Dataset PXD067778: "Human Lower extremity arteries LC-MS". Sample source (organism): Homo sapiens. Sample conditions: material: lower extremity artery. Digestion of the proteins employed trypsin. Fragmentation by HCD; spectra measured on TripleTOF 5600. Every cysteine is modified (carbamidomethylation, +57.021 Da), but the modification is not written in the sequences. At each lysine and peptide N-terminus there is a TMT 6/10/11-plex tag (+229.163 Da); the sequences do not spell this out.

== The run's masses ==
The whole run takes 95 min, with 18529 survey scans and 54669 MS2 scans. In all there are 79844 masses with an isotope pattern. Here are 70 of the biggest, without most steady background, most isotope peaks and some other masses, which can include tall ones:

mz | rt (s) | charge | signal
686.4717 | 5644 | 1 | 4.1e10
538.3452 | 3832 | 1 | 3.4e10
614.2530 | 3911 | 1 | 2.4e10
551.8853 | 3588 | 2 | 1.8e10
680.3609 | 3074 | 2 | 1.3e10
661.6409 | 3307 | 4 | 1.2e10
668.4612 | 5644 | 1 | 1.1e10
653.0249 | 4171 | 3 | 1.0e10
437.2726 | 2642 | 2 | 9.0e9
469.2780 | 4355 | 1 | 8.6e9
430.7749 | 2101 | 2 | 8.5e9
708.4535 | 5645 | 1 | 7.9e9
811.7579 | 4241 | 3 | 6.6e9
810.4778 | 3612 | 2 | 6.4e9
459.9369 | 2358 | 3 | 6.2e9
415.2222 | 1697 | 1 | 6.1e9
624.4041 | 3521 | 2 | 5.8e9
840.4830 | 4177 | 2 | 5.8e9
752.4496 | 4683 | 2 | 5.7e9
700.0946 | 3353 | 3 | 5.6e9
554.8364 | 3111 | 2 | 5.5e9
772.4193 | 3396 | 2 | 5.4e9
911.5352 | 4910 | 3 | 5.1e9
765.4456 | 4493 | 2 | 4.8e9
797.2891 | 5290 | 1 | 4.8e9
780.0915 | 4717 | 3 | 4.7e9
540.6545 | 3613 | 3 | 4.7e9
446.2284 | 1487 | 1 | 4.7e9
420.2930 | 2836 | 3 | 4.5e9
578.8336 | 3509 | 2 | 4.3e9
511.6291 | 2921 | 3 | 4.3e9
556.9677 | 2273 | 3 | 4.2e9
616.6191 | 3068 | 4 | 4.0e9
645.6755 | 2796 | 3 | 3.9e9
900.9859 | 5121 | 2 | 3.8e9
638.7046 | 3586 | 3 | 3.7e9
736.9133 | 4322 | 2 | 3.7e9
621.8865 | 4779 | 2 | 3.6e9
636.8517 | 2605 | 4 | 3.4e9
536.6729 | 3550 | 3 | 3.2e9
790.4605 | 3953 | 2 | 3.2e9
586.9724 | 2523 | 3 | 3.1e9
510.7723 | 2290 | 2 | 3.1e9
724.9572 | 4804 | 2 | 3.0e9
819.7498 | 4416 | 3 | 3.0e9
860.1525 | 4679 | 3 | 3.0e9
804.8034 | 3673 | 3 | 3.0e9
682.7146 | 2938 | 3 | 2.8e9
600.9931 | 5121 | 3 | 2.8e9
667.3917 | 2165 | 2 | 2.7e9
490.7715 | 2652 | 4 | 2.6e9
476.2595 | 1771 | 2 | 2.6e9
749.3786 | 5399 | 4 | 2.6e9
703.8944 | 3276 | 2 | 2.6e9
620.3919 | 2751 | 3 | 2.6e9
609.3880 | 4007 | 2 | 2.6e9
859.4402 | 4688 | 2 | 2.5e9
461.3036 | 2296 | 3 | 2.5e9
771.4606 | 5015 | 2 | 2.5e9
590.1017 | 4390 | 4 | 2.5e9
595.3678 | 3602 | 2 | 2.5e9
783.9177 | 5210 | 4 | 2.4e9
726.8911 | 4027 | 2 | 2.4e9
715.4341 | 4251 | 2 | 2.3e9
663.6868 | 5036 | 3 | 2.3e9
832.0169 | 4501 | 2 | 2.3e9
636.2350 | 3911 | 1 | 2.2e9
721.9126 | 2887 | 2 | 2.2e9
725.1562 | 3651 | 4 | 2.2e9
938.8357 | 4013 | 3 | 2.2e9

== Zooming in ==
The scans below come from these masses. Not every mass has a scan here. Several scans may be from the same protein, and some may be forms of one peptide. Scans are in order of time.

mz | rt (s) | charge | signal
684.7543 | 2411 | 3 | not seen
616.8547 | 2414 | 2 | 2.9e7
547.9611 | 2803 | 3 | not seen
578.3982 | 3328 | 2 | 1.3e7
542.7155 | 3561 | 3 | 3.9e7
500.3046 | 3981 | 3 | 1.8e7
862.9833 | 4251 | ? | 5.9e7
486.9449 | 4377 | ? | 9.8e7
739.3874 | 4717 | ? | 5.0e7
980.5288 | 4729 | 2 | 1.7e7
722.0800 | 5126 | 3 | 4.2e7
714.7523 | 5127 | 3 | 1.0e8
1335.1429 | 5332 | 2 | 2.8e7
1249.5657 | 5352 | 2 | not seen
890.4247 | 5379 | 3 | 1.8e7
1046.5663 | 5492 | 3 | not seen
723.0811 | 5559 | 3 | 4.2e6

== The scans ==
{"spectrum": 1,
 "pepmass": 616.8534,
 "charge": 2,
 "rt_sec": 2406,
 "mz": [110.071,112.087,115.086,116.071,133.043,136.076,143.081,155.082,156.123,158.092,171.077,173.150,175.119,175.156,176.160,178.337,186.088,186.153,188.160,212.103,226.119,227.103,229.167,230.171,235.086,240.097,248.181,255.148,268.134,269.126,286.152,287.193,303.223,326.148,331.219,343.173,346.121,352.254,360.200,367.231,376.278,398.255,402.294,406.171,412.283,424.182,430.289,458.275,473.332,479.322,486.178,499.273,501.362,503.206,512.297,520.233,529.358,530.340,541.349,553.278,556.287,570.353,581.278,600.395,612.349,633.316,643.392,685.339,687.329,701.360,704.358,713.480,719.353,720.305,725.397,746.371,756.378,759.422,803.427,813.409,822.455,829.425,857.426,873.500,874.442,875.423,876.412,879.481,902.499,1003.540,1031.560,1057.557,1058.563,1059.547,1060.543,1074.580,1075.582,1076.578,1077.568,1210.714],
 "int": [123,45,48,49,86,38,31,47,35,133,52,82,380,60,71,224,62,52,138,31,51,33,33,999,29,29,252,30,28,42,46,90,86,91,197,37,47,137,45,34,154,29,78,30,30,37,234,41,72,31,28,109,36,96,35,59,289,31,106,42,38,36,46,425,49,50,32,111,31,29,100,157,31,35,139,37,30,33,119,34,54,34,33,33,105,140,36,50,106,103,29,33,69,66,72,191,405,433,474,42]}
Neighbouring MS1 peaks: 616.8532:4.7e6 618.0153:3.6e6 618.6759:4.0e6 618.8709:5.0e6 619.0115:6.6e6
Hits:
1. TVVALCGQR (very strong, 99%)
Protein: CD151 antigen (CD151, P48509)
Annotated peaks:
  112.087 imm(R-NH3)
  133.043 imm(C(cam))
  158.092 y1-NH3
  175.119 y1
  230.171 whole tag
  286.152 y2-NH3
  303.223 a1
  331.219 b1
  343.173 y3-NH3
  346.121 int CGQ
  360.200 y3
  402.294 a2
  412.283 b2-H2O
  430.289 b2
  501.362 a3
  503.206 y4-NH3
  520.233 y4
  529.358 b3
  600.395 b4
  633.316 y5
  687.329 y6-NH3
  704.358 y6
  713.480 b5
  803.427 y7
  902.499 y8

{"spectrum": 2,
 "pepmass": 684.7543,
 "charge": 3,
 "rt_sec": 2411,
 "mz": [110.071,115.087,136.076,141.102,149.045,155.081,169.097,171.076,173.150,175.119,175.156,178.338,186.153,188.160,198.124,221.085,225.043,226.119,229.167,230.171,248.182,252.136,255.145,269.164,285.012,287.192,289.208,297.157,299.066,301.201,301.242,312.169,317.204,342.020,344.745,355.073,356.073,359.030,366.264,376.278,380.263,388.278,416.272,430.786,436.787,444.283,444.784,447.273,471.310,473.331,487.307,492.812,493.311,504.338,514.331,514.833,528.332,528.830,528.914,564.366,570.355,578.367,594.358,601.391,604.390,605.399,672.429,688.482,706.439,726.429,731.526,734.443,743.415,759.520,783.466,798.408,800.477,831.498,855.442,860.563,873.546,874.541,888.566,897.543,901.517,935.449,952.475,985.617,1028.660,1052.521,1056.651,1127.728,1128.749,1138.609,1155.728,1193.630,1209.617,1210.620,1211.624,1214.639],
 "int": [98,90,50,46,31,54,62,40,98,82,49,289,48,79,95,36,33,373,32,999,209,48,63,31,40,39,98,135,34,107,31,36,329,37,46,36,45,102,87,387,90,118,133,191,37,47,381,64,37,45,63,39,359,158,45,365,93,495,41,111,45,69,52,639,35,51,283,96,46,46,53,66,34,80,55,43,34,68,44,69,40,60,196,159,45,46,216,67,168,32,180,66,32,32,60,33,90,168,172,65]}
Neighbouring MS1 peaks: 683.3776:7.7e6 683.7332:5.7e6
Hits:
1. TKAEPAVPQAPQK (very strong, 99%)
Protein: Myosin light chain 6B (MYL6B, P14649)
Annotated peaks:
  230.171 whole tag
  297.157 int PQA
  301.201 y3²⁺
  344.745 b2²⁺
  376.278 y1
  380.263 b3²⁺
  444.784 b4²⁺
  487.307 y2-NH3
  493.311 b5²⁺
  504.338 y2
  528.830 b6²⁺
  578.367 b7²⁺
  601.391 y3
  672.429 y4
  688.482 b2
  731.526 a3
  759.520 b3
  783.466 y5-NH3
  860.563 a4
  888.566 b4
  897.543 y6
  985.617 b5
  1028.660 a6
  1056.651 b6
  1127.728 a7
  1155.728 b7

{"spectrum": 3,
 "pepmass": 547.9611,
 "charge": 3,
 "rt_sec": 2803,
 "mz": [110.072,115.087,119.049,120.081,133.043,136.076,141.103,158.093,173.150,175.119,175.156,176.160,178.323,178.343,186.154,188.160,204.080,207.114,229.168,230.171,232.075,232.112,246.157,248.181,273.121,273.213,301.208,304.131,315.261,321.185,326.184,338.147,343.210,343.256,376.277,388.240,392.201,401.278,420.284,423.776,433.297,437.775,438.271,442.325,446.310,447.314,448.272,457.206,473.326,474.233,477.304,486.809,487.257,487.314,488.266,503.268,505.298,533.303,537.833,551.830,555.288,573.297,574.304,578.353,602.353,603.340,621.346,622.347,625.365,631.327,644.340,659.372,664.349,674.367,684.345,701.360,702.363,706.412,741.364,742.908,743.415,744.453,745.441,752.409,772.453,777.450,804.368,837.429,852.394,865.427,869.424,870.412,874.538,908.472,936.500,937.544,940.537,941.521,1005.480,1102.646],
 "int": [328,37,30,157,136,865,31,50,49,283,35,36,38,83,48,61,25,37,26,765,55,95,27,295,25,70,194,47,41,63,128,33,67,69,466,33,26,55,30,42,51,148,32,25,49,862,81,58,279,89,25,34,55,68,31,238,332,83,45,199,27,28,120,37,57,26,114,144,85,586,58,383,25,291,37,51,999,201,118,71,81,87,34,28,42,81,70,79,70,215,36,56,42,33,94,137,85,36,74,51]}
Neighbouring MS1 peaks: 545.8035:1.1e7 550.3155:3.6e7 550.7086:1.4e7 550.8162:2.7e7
Hits:
1. ASDAGAYACVAK (very strong, 99%)
Protein: Myotilin (MYOT, Q9UBF9)
Annotated peaks:
  133.043 imm(C(cam))
  136.076 imm(Y)
  230.171 whole tag
  273.213 a1
  301.208 b1
  376.277 y1
  388.240 b2
  447.314 y2
  503.268 b3
  574.304 b4
  631.327 b5
  674.367 a6
  702.363 b6
  706.412 y4
  777.450 y5
  837.429 a7
  865.427 b7

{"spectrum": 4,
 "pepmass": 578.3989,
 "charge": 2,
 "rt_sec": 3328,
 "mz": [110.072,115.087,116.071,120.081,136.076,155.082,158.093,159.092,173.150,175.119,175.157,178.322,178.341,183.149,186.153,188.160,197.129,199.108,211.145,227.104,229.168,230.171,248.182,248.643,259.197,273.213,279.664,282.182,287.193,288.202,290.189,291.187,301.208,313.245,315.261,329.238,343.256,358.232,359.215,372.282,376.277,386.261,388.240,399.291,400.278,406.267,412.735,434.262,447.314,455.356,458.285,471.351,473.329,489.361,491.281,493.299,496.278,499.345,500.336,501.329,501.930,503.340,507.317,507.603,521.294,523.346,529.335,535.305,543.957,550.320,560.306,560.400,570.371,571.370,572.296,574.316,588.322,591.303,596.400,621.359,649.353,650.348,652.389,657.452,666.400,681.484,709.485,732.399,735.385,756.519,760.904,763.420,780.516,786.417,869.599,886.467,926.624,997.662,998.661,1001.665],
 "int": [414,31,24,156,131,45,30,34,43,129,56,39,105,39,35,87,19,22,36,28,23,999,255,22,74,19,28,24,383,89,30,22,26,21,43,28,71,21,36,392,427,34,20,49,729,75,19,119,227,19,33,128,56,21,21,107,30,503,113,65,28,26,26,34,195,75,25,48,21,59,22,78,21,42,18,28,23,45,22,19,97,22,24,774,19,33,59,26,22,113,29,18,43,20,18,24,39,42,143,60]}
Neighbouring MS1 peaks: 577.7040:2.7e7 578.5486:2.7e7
Hits:
1. GIVPLAK (very strong, 99%)
Protein: Protein disulfide-isomerase A3 (PDIA3, P30101) (or a close relative)
Annotated peaks:
  183.149 int PL-CO
  197.129 int VP
  211.145 int PL
  230.171 whole tag
  259.197 a1
  282.182 int PLA
  287.193 b1
  372.282 a2
  376.277 y1
  400.278 b2
  447.314 y2
  471.351 a3
  499.345 b3
  560.400 y3
  596.400 b4
  657.452 y4
  681.484 a5
  709.485 b5
  756.519 y5
  780.516 b6
  869.599 y6

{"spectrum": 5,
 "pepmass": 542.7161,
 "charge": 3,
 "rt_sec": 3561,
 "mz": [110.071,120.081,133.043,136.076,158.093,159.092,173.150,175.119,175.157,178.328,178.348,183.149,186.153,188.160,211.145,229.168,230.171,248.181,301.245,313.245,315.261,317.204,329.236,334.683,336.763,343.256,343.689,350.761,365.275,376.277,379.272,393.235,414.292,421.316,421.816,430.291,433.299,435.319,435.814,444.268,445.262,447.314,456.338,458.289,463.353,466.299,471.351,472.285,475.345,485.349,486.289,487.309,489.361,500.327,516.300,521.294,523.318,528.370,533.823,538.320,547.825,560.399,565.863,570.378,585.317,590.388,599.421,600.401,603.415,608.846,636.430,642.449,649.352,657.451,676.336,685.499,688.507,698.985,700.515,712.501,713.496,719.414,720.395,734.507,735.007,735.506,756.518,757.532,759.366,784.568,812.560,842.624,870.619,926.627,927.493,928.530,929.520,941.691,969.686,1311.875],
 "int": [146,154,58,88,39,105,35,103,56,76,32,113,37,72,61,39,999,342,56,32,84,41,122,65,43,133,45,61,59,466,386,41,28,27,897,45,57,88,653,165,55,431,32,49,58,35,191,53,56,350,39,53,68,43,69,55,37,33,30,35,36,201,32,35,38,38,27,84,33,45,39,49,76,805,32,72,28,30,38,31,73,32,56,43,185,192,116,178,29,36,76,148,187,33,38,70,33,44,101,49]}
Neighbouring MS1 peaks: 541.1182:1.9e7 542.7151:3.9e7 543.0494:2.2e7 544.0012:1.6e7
Compared with scan 4, the neutral mass is about 470.34 Da heavier. Recurring here: that scan's y1, y2, y3, y4 and y5. Shifted by that mass: scan 4's b1 to 757.532 (b3 here), b2 to 870.619 (b4 here), b3 to 969.686 (b5 here).
Hits:
1. LKGIVPLAK (very strong, 99%)
Protein: Protein disulfide-isomerase A3 (PDIA3, P30101)
Annotated peaks:
  230.171 whole tag
  315.261 a1
  343.256 b1
  350.761 b2²⁺
  376.277 y1
  379.272 b3²⁺
  430.291 y2-NH3
  435.814 b4²⁺
  447.314 y2
  485.349 b5²⁺
  528.370 int KGI
  560.399 y3
  642.449 y8²⁺
  657.451 y4
  700.515 b2
  756.518 y5
  757.532 b3
  842.624 a4
  870.619 b4
  926.627 y7
  941.691 a5
  969.686 b5

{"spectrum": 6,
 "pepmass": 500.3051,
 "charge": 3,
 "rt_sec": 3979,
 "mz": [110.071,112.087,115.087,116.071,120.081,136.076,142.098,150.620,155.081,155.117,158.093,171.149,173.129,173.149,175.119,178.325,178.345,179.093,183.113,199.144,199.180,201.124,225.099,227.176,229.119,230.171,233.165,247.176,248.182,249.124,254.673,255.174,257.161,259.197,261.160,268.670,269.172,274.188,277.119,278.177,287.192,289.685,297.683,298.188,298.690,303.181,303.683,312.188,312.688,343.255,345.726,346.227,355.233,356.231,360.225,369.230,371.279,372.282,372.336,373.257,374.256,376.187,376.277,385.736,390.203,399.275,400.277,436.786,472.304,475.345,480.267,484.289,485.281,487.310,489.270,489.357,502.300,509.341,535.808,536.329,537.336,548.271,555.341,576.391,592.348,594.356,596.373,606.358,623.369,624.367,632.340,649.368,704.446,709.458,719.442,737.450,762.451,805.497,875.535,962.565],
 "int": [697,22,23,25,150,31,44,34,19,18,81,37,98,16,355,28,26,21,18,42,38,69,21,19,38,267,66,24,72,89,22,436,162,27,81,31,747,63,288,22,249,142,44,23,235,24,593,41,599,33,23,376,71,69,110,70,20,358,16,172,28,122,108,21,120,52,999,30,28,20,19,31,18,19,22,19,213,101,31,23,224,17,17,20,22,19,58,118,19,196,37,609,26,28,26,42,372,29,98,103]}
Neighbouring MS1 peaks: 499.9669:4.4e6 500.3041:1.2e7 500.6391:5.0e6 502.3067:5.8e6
Hits:
1. GLHSLIFEVVR (very strong, 99%)
Protein: Myotilin (MYOT, Q9UBF9)
Annotated peaks:
  110.071 imm(H)
  112.087 imm(R-NH3)
  120.081 imm(F)
  158.093 y1-NH3
  171.149 int VV-CO
  173.129 int SL-CO
  175.119 y1
  183.113 int SL-H2O
  199.144 int VV
  199.180 int LI-CO
  201.124 int SL
  225.099 int HS
  227.176 int LI
  229.119 int EV
  230.171 whole tag
  233.165 int IF-CO
  249.124 int FE-CO
  257.161 y2-NH3
  259.197 a1
  261.160 int IF
  269.172 b3²⁺
  274.188 y2
  277.119 int FE
  287.192 b1
  303.683 b4-H2O²⁺
  312.688 b4²⁺
  356.231 y3-NH3
  360.225 b5-H2O²⁺
  369.230 b5²⁺
  372.282 a2
  373.257 y3
  376.187 int FEV
  390.203 int IFE
  400.277 b2
  484.289 y4-H2O
  489.270 int IFEV
  502.300 y4
  509.341 a3
  537.336 b3
  596.373 a4
  606.358 b4-H2O
  624.367 b4
  632.340 y5-NH3
  649.368 y5
  709.458 a5
  719.442 b5-H2O
  737.450 b5
  762.451 y6
  875.535 y7
  962.565 y8

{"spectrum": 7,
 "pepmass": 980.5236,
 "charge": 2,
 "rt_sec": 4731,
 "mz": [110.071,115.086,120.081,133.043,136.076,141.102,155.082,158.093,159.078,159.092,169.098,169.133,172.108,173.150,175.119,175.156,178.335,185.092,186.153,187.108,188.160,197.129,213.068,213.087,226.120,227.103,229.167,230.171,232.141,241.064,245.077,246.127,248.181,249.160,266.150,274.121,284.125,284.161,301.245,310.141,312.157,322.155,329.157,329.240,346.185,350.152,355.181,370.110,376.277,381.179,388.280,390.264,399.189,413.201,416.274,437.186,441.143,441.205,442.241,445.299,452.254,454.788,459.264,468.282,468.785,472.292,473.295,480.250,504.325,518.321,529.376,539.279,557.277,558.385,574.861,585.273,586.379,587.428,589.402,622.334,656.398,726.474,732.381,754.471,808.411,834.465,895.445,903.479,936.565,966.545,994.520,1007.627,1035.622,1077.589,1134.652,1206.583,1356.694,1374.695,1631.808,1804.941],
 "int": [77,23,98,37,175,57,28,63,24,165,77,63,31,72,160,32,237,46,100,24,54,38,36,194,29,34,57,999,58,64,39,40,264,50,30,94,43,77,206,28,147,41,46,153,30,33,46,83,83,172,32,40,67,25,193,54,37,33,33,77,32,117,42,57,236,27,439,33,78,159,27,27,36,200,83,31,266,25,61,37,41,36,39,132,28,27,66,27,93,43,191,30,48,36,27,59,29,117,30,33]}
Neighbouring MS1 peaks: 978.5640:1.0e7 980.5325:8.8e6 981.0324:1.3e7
Hits:
1. VSGLPAPDVSWYLNGR (strong, 90%)
Protein: Myotilin (MYOT, Q9UBF9)
Annotated peaks:
  136.076 imm(Y)
  158.093 y1-NH3
  159.092 imm(W)
  175.119 y1
  230.171 whole tag
  232.141 y2
  266.150 int PAP
  284.125 int APD
  301.245 a1
  312.157 int PDV
  329.157 y3-NH3
  329.240 b1
  346.185 y3
  381.179 int PAPD
  388.280 a2
  399.189 int PDVS
  416.274 b2
  437.186 int SWY
  442.241 y4-NH3
  445.299 a3
  459.264 y4
  473.295 b3
  480.250 int PAPDV
  558.385 a4
  585.273 int PDVSW
  586.379 b4
  622.334 y5
  726.474 a6
  754.471 b6
  808.411 y6
  895.445 y7
  966.545 b8
  994.520 y8
  1134.652 b10-H2O
  1206.583 y10
  1356.694 y12-H2O
  1374.695 y12
  1631.808 y15

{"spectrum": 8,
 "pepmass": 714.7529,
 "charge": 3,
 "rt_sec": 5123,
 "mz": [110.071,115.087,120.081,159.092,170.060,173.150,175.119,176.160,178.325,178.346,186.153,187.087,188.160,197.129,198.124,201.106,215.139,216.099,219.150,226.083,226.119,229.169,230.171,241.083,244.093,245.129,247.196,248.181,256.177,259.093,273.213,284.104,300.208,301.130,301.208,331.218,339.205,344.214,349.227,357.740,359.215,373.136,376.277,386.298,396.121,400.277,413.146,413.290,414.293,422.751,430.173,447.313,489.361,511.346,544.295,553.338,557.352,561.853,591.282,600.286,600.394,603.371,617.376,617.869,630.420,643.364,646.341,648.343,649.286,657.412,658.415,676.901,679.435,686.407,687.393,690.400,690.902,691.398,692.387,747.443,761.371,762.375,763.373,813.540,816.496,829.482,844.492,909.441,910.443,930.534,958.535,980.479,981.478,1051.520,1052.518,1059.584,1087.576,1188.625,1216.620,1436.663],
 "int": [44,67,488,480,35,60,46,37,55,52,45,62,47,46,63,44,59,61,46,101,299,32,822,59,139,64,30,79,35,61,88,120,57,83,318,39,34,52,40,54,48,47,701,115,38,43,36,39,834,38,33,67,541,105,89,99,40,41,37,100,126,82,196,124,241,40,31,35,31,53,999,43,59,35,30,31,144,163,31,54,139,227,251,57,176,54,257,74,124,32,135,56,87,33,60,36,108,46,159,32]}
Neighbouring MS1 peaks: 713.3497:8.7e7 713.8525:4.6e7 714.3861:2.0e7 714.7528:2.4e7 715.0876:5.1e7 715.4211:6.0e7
Hits:
1. ALPFWNEEIVPQIK (very strong, 99%)
Protein: Phosphoglycerate mutase 1 (PGAM1, P18669) (or a close relative)
Annotated peaks:
  120.081 imm(F)
  159.092 imm(W)
  197.129 int VP
  198.124 int PQ-CO
  216.099 int NE-CO
  226.083 int NE-H2O
  226.119 int PQ
  230.171 whole tag
  241.083 int EE-H2O
  244.093 int NE
  245.129 int PF
  259.093 int EE
  273.213 a1
  301.130 int WN
  301.208 b1
  339.205 int PQI
  349.227 y4-NH3²⁺
  357.740 y4²⁺
  373.136 int NEE
  376.277 y1
  386.298 a2
  414.293 b2
  430.173 int WNE
  489.361 y2
  511.346 b3
  544.295 int LPFW
  600.394 y3-NH3
  630.420 a4
  658.415 b4
  813.540 y5
  816.496 a5
  844.492 b5
  958.535 b6
  1059.584 a7
  1087.576 b7
  1188.625 a8
  1216.620 b8

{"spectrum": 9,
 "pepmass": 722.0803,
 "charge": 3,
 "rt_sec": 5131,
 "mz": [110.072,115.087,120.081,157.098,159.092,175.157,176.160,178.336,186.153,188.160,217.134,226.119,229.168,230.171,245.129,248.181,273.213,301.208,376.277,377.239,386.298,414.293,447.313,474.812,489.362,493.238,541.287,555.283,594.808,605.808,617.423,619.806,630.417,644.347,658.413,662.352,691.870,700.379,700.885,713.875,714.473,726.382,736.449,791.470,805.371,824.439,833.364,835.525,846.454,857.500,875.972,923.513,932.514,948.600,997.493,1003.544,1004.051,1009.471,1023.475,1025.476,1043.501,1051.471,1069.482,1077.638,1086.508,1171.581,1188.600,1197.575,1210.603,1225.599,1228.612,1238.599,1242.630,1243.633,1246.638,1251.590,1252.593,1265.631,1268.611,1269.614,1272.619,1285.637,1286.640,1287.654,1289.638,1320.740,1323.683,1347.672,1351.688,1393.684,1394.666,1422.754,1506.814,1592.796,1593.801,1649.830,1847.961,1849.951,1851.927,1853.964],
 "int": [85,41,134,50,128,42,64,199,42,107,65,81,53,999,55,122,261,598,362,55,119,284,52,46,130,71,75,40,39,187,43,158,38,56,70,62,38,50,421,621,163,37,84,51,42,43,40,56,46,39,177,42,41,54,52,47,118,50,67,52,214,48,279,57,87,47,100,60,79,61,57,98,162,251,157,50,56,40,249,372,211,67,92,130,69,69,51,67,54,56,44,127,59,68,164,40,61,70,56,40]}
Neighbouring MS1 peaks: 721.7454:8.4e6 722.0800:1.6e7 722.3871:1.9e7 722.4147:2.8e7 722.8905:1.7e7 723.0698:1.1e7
Relative to scan 8, the neutral mass is about 21.98 Da heavier. Shared peaks include scan 8's b1, b2, b4, y1 and y2. Moved by the same mass: scan 8's b8 to 1238.599.
Hits:
1. ALPFWNEEIVPQIK, carrying a sodium ion in place of a proton (+21.982 Da) at an undetermined site (strong, 90%)
Protein: Phosphoglycerate mutase 1 (PGAM1, P18669) (or a close relative)
Annotated peaks:
  120.081 imm(F)
  159.092 imm(W)
  230.171 whole tag
  273.213 a1
  301.208 b1
  376.277 y1
  386.298 a2
  414.293 b2
  489.362 y2
  617.423 y3
  630.417 a4
  658.413 b4
  714.473 y4
  875.972 y12²⁺
  923.513 y13-H2O²⁺
  932.514 y13²⁺
  1077.638 y7
  1210.603 a8
  1238.599 b8
  1320.740 y9
  1351.688 b9
  1506.814 y10

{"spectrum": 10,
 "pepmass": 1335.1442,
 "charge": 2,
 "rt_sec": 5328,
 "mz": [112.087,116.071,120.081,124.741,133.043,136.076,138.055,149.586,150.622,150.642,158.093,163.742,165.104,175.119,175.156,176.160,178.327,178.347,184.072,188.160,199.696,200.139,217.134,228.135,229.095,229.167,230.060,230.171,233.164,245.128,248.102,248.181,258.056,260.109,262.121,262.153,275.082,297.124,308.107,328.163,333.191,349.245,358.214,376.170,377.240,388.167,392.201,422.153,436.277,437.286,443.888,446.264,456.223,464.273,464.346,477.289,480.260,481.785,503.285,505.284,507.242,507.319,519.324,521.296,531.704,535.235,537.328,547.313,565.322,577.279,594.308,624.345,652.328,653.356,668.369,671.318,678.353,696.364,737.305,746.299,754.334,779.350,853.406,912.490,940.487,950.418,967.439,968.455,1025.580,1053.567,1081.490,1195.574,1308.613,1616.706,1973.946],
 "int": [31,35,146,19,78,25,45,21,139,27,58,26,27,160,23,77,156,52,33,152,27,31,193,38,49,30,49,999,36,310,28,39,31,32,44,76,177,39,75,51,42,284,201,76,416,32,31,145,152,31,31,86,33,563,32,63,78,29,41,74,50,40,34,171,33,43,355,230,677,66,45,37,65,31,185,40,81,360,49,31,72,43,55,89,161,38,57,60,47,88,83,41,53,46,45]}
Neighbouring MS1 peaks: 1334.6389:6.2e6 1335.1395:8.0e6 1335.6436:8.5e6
Hits:
1. FSTMPFLFCNINNVCNFASR via the M+1 peak (strong, 90%)
Protein: Collagen alpha-1(IV) chain (COL4A1, P02462)
Annotated peaks:
  112.087 imm(R-NH3)
  120.081 imm(F)
  133.043 imm(C(cam))
  158.093 y1-NH3
  175.119 y1
  200.139 int NI-CO
  228.135 int NI
  229.095 int NN
  230.171 whole tag
  245.128 y2-NH3
  260.109 int VC
  262.121 int NF
  262.153 y2
  275.082 int CN
  308.107 int FC
  328.163 int NNV
  333.191 y3
  349.245 a1
  358.214 int PFL
  376.170 int MPF
  377.240 b1
  388.167 int CNI
  422.153 int FCN
  436.277 a2
  446.264 b2-H2O
  456.223 int NINN
  464.273 b2
  480.260 y4
  505.284 int PFLF
  535.235 int LFCN
  537.328 a3
  547.313 b3-H2O
  565.322 b3
  577.279 y5-NH3
  594.308 y5
  668.369 a4
  678.353 b4-H2O
  696.364 b4
  737.305 y6-NH3
  754.334 y6
  853.406 y7
  912.490 a6
  940.487 b6
  950.418 y8-NH3
  967.439 y8
  1025.580 a7
  1053.567 b7
  1081.490 y9
  1308.613 y11

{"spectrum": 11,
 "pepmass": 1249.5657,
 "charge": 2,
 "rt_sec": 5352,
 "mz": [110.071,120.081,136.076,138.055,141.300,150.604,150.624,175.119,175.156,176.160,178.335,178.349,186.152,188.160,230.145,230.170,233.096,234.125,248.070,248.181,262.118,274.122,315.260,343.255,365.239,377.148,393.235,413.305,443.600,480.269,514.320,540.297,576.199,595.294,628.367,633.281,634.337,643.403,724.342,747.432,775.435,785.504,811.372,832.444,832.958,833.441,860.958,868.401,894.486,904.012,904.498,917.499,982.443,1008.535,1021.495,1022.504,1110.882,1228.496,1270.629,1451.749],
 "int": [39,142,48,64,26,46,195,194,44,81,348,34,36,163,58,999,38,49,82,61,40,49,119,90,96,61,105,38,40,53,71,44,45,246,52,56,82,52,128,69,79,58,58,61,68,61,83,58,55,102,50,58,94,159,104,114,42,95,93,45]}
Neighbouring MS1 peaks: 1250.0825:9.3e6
Hits:
1. YSDESGNMDFDNFISCLVR (very strong, 99%)
Protein: Calpain small subunit 1 (CAPNS1, P04632)
Annotated peaks:
  120.081 imm(F)
  136.076 imm(Y)
  175.119 y1
  230.170 whole tag
  365.239 a1
  377.148 int FDN
  393.235 b1
  480.269 b2
  595.294 b3
  634.337 y5
  724.342 b4
  747.432 y6
  811.372 b5
  868.401 b6
  894.486 y7
  982.443 b7
  1008.535 y8
  1228.496 b9
  1270.629 y10

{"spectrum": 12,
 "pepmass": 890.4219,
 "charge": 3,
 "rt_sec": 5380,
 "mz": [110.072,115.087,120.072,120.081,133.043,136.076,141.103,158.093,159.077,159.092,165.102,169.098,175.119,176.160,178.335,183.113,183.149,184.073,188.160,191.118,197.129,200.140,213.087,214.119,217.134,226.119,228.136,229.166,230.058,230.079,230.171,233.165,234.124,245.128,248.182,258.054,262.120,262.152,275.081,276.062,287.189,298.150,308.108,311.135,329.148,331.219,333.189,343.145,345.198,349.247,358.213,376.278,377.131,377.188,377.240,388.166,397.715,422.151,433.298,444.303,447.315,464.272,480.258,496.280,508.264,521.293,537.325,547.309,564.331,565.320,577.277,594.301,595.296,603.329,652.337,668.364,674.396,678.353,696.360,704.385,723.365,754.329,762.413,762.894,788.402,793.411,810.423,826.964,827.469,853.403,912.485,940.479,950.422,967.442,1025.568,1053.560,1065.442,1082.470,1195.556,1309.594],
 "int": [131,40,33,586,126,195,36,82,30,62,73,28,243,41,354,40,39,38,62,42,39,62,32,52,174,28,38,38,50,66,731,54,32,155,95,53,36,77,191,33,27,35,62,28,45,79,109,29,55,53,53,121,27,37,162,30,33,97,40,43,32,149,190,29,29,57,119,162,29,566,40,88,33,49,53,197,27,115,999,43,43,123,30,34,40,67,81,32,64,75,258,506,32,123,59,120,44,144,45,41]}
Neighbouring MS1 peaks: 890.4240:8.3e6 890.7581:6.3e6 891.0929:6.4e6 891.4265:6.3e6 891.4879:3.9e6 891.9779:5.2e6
Hits:
1. FSTMPFLFCNINNVCNFASR via the M+1 peak (strong, 90%)
Protein: Collagen alpha-1(IV) chain (COL4A1, P02462)
Annotated peaks:
  120.081 imm(F)
  133.043 imm(C(cam))
  158.093 y1-NH3
  159.077 int AS
  175.119 y1
  200.140 int NI-CO
  214.119 int NV
  228.136 int NI
  230.171 whole tag
  234.124 int NF-CO
  245.128 y2-NH3
  262.120 int NF
  262.152 y2
  275.081 int CN
  308.108 int FC
  333.189 y3
  349.247 a1
  358.213 int PFL
  377.240 b1
  388.166 int CNI
  422.151 int FCN
  464.272 b2
  480.258 y4
  537.325 a3
  547.309 b3-H2O
  565.320 b3
  577.277 y5-NH3
  594.301 y5
  668.364 a4
  678.353 b4-H2O
  696.360 b4
  754.329 y6
  793.411 b5
  853.403 y7
  912.485 a6
  940.479 b6
  950.422 y8-NH3
  967.442 y8
  1025.568 a7
  1053.560 b7

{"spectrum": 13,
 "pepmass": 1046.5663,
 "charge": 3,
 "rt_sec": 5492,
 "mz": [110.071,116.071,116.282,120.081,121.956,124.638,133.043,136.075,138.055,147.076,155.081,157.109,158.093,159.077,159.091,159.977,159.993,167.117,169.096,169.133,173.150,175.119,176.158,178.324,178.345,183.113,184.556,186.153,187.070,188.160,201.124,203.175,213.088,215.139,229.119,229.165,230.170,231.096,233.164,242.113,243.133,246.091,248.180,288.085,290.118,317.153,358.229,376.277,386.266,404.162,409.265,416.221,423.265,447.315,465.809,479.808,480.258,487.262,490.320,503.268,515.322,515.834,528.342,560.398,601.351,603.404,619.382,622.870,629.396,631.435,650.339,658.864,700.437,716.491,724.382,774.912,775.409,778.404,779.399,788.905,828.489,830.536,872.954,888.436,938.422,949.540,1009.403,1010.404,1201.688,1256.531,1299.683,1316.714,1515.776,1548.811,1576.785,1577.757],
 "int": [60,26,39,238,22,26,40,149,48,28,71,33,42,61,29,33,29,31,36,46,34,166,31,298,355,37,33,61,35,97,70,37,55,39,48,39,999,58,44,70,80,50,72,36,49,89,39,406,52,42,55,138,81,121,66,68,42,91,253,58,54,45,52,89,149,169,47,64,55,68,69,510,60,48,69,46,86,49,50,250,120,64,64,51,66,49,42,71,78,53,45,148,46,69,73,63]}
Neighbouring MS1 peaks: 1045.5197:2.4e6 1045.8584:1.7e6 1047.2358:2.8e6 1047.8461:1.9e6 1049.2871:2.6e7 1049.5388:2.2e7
Hits:
1. RLFAQLAGDDMEVSATELMNILNK (very strong, 99%)
Protein: Calpain small subunit 1 (CAPNS1, P04632)
Annotated peaks:
  120.081 imm(F)
  230.170 whole tag
  288.085 int GDD
  376.277 y1
  386.266 b1
  423.265 b5²⁺
  479.808 b6²⁺
  490.320 y2
  515.322 b7²⁺
  601.351 b9²⁺
  603.404 y3
  629.396 b3-NH3
  650.339 b10-NH3²⁺
  658.864 b10²⁺
  700.437 b4-NH3
  716.491 y4
  724.382 b11²⁺
  788.905 b12²⁺
  828.489 b5-NH3
  830.536 y5
  872.954 b14-H2O²⁺
  1201.688 b9
  1299.683 b10-NH3
  1316.714 b10
  1548.811 a12
  1576.785 b12

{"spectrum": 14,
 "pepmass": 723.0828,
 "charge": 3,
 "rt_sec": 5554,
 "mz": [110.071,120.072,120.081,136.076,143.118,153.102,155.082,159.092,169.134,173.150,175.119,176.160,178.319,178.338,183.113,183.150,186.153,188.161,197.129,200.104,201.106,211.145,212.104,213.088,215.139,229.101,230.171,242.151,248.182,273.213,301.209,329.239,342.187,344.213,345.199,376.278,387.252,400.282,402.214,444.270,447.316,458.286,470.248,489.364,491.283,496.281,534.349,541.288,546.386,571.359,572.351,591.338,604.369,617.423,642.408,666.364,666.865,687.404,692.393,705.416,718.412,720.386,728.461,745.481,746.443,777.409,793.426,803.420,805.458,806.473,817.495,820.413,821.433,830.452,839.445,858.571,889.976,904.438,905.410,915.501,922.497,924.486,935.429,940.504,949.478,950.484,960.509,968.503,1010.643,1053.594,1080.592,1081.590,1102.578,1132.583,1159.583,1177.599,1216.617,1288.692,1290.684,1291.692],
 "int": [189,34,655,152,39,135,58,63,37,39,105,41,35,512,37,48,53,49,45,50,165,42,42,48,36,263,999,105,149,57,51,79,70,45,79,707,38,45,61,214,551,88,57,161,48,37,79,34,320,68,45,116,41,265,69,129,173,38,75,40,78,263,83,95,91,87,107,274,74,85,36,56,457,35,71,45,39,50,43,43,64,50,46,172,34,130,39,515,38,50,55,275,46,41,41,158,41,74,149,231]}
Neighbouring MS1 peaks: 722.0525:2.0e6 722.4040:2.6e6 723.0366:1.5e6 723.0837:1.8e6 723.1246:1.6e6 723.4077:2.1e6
Hits:
1. VDFETFLPMLQAVAK (very strong, 99%)
Protein: Myosin light chain 6B (MYL6B, P14649)
Annotated peaks:
  120.081 imm(F)
  183.150 int LP-CO
  200.104 int QA
  201.106 int PM-CO
  211.145 int LP
  229.101 int PM
  230.171 whole tag
  242.151 int LQ
  329.239 b1
  342.187 int LPM
  376.278 y1
  444.270 b2
  447.316 y2
  470.248 int PMLQ
  541.288 int PMLQA
  546.386 y3
  591.338 b3
  617.423 y4
  720.386 b4
  728.461 y5-NH3
  745.481 y5
  803.420 b5-H2O
  821.433 b5
  858.571 y6
  940.504 a6
  950.484 b6-H2O
  968.503 b6
  1053.594 a7
  1081.590 b7

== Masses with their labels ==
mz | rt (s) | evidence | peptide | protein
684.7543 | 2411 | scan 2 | TKAEPAVPQAPQK | MYL6B
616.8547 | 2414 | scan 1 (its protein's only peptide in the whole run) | TVVALCGQR | CD151 (rests on one peptide)
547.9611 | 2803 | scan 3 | ASDAGAYACVAK | MYOT
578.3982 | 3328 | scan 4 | GIVPLAK | PDIA3 (or a close relative)
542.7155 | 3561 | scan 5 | LKGIVPLAK | PDIA3
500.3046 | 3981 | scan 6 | GLHSLIFEVVR | MYOT
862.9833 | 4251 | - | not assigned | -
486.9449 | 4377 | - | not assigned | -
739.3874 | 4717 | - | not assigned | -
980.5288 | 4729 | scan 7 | VSGLPAPDVSWYLNGR | MYOT
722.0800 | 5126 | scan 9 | ALPFWNEEIVPQIK, carrying a sodium ion in place of a proton (+21.982 Da) at an undetermined site | PGAM1 (or a close relative)
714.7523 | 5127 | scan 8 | ALPFWNEEIVPQIK | PGAM1 (or a close relative)
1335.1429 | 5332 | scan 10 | FSTMPFLFCNINNVCNFASR via the M+1 peak | COL4A1
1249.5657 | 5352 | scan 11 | YSDESGNMDFDNFISCLVR | CAPNS1
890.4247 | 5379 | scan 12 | FSTMPFLFCNINNVCNFASR via the M+1 peak | COL4A1
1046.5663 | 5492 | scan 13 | RLFAQLAGDDMEVSATELMNILNK | CAPNS1
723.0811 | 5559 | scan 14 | VDFETFLPMLQAVAK | MYL6B

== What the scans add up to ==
- Scans 2 and 14: 2 peptides of Myosin light chain 6B (MYL6B, P14649). These scans cover residues 34-46 and 122-136 of its 208 residues.
- Scans 3, 6 and 7: 3 peptides of Myotilin (MYOT, Q9UBF9). These scans cover residues 273-288 and 304-326 of its 498 residues.
- Scans 4 and 5: 2 peptides of Protein disulfide-isomerase A3 (PDIA3, P30101). These scans cover residues 74-82 of its 505 residues. 1 of the peptides could also come from a close relative.
- Scans 11 and 13: 2 peptides of Calpain small subunit 1 (CAPNS1, P04632). These scans cover residues 103-126 and 217-235 of its 268 residues.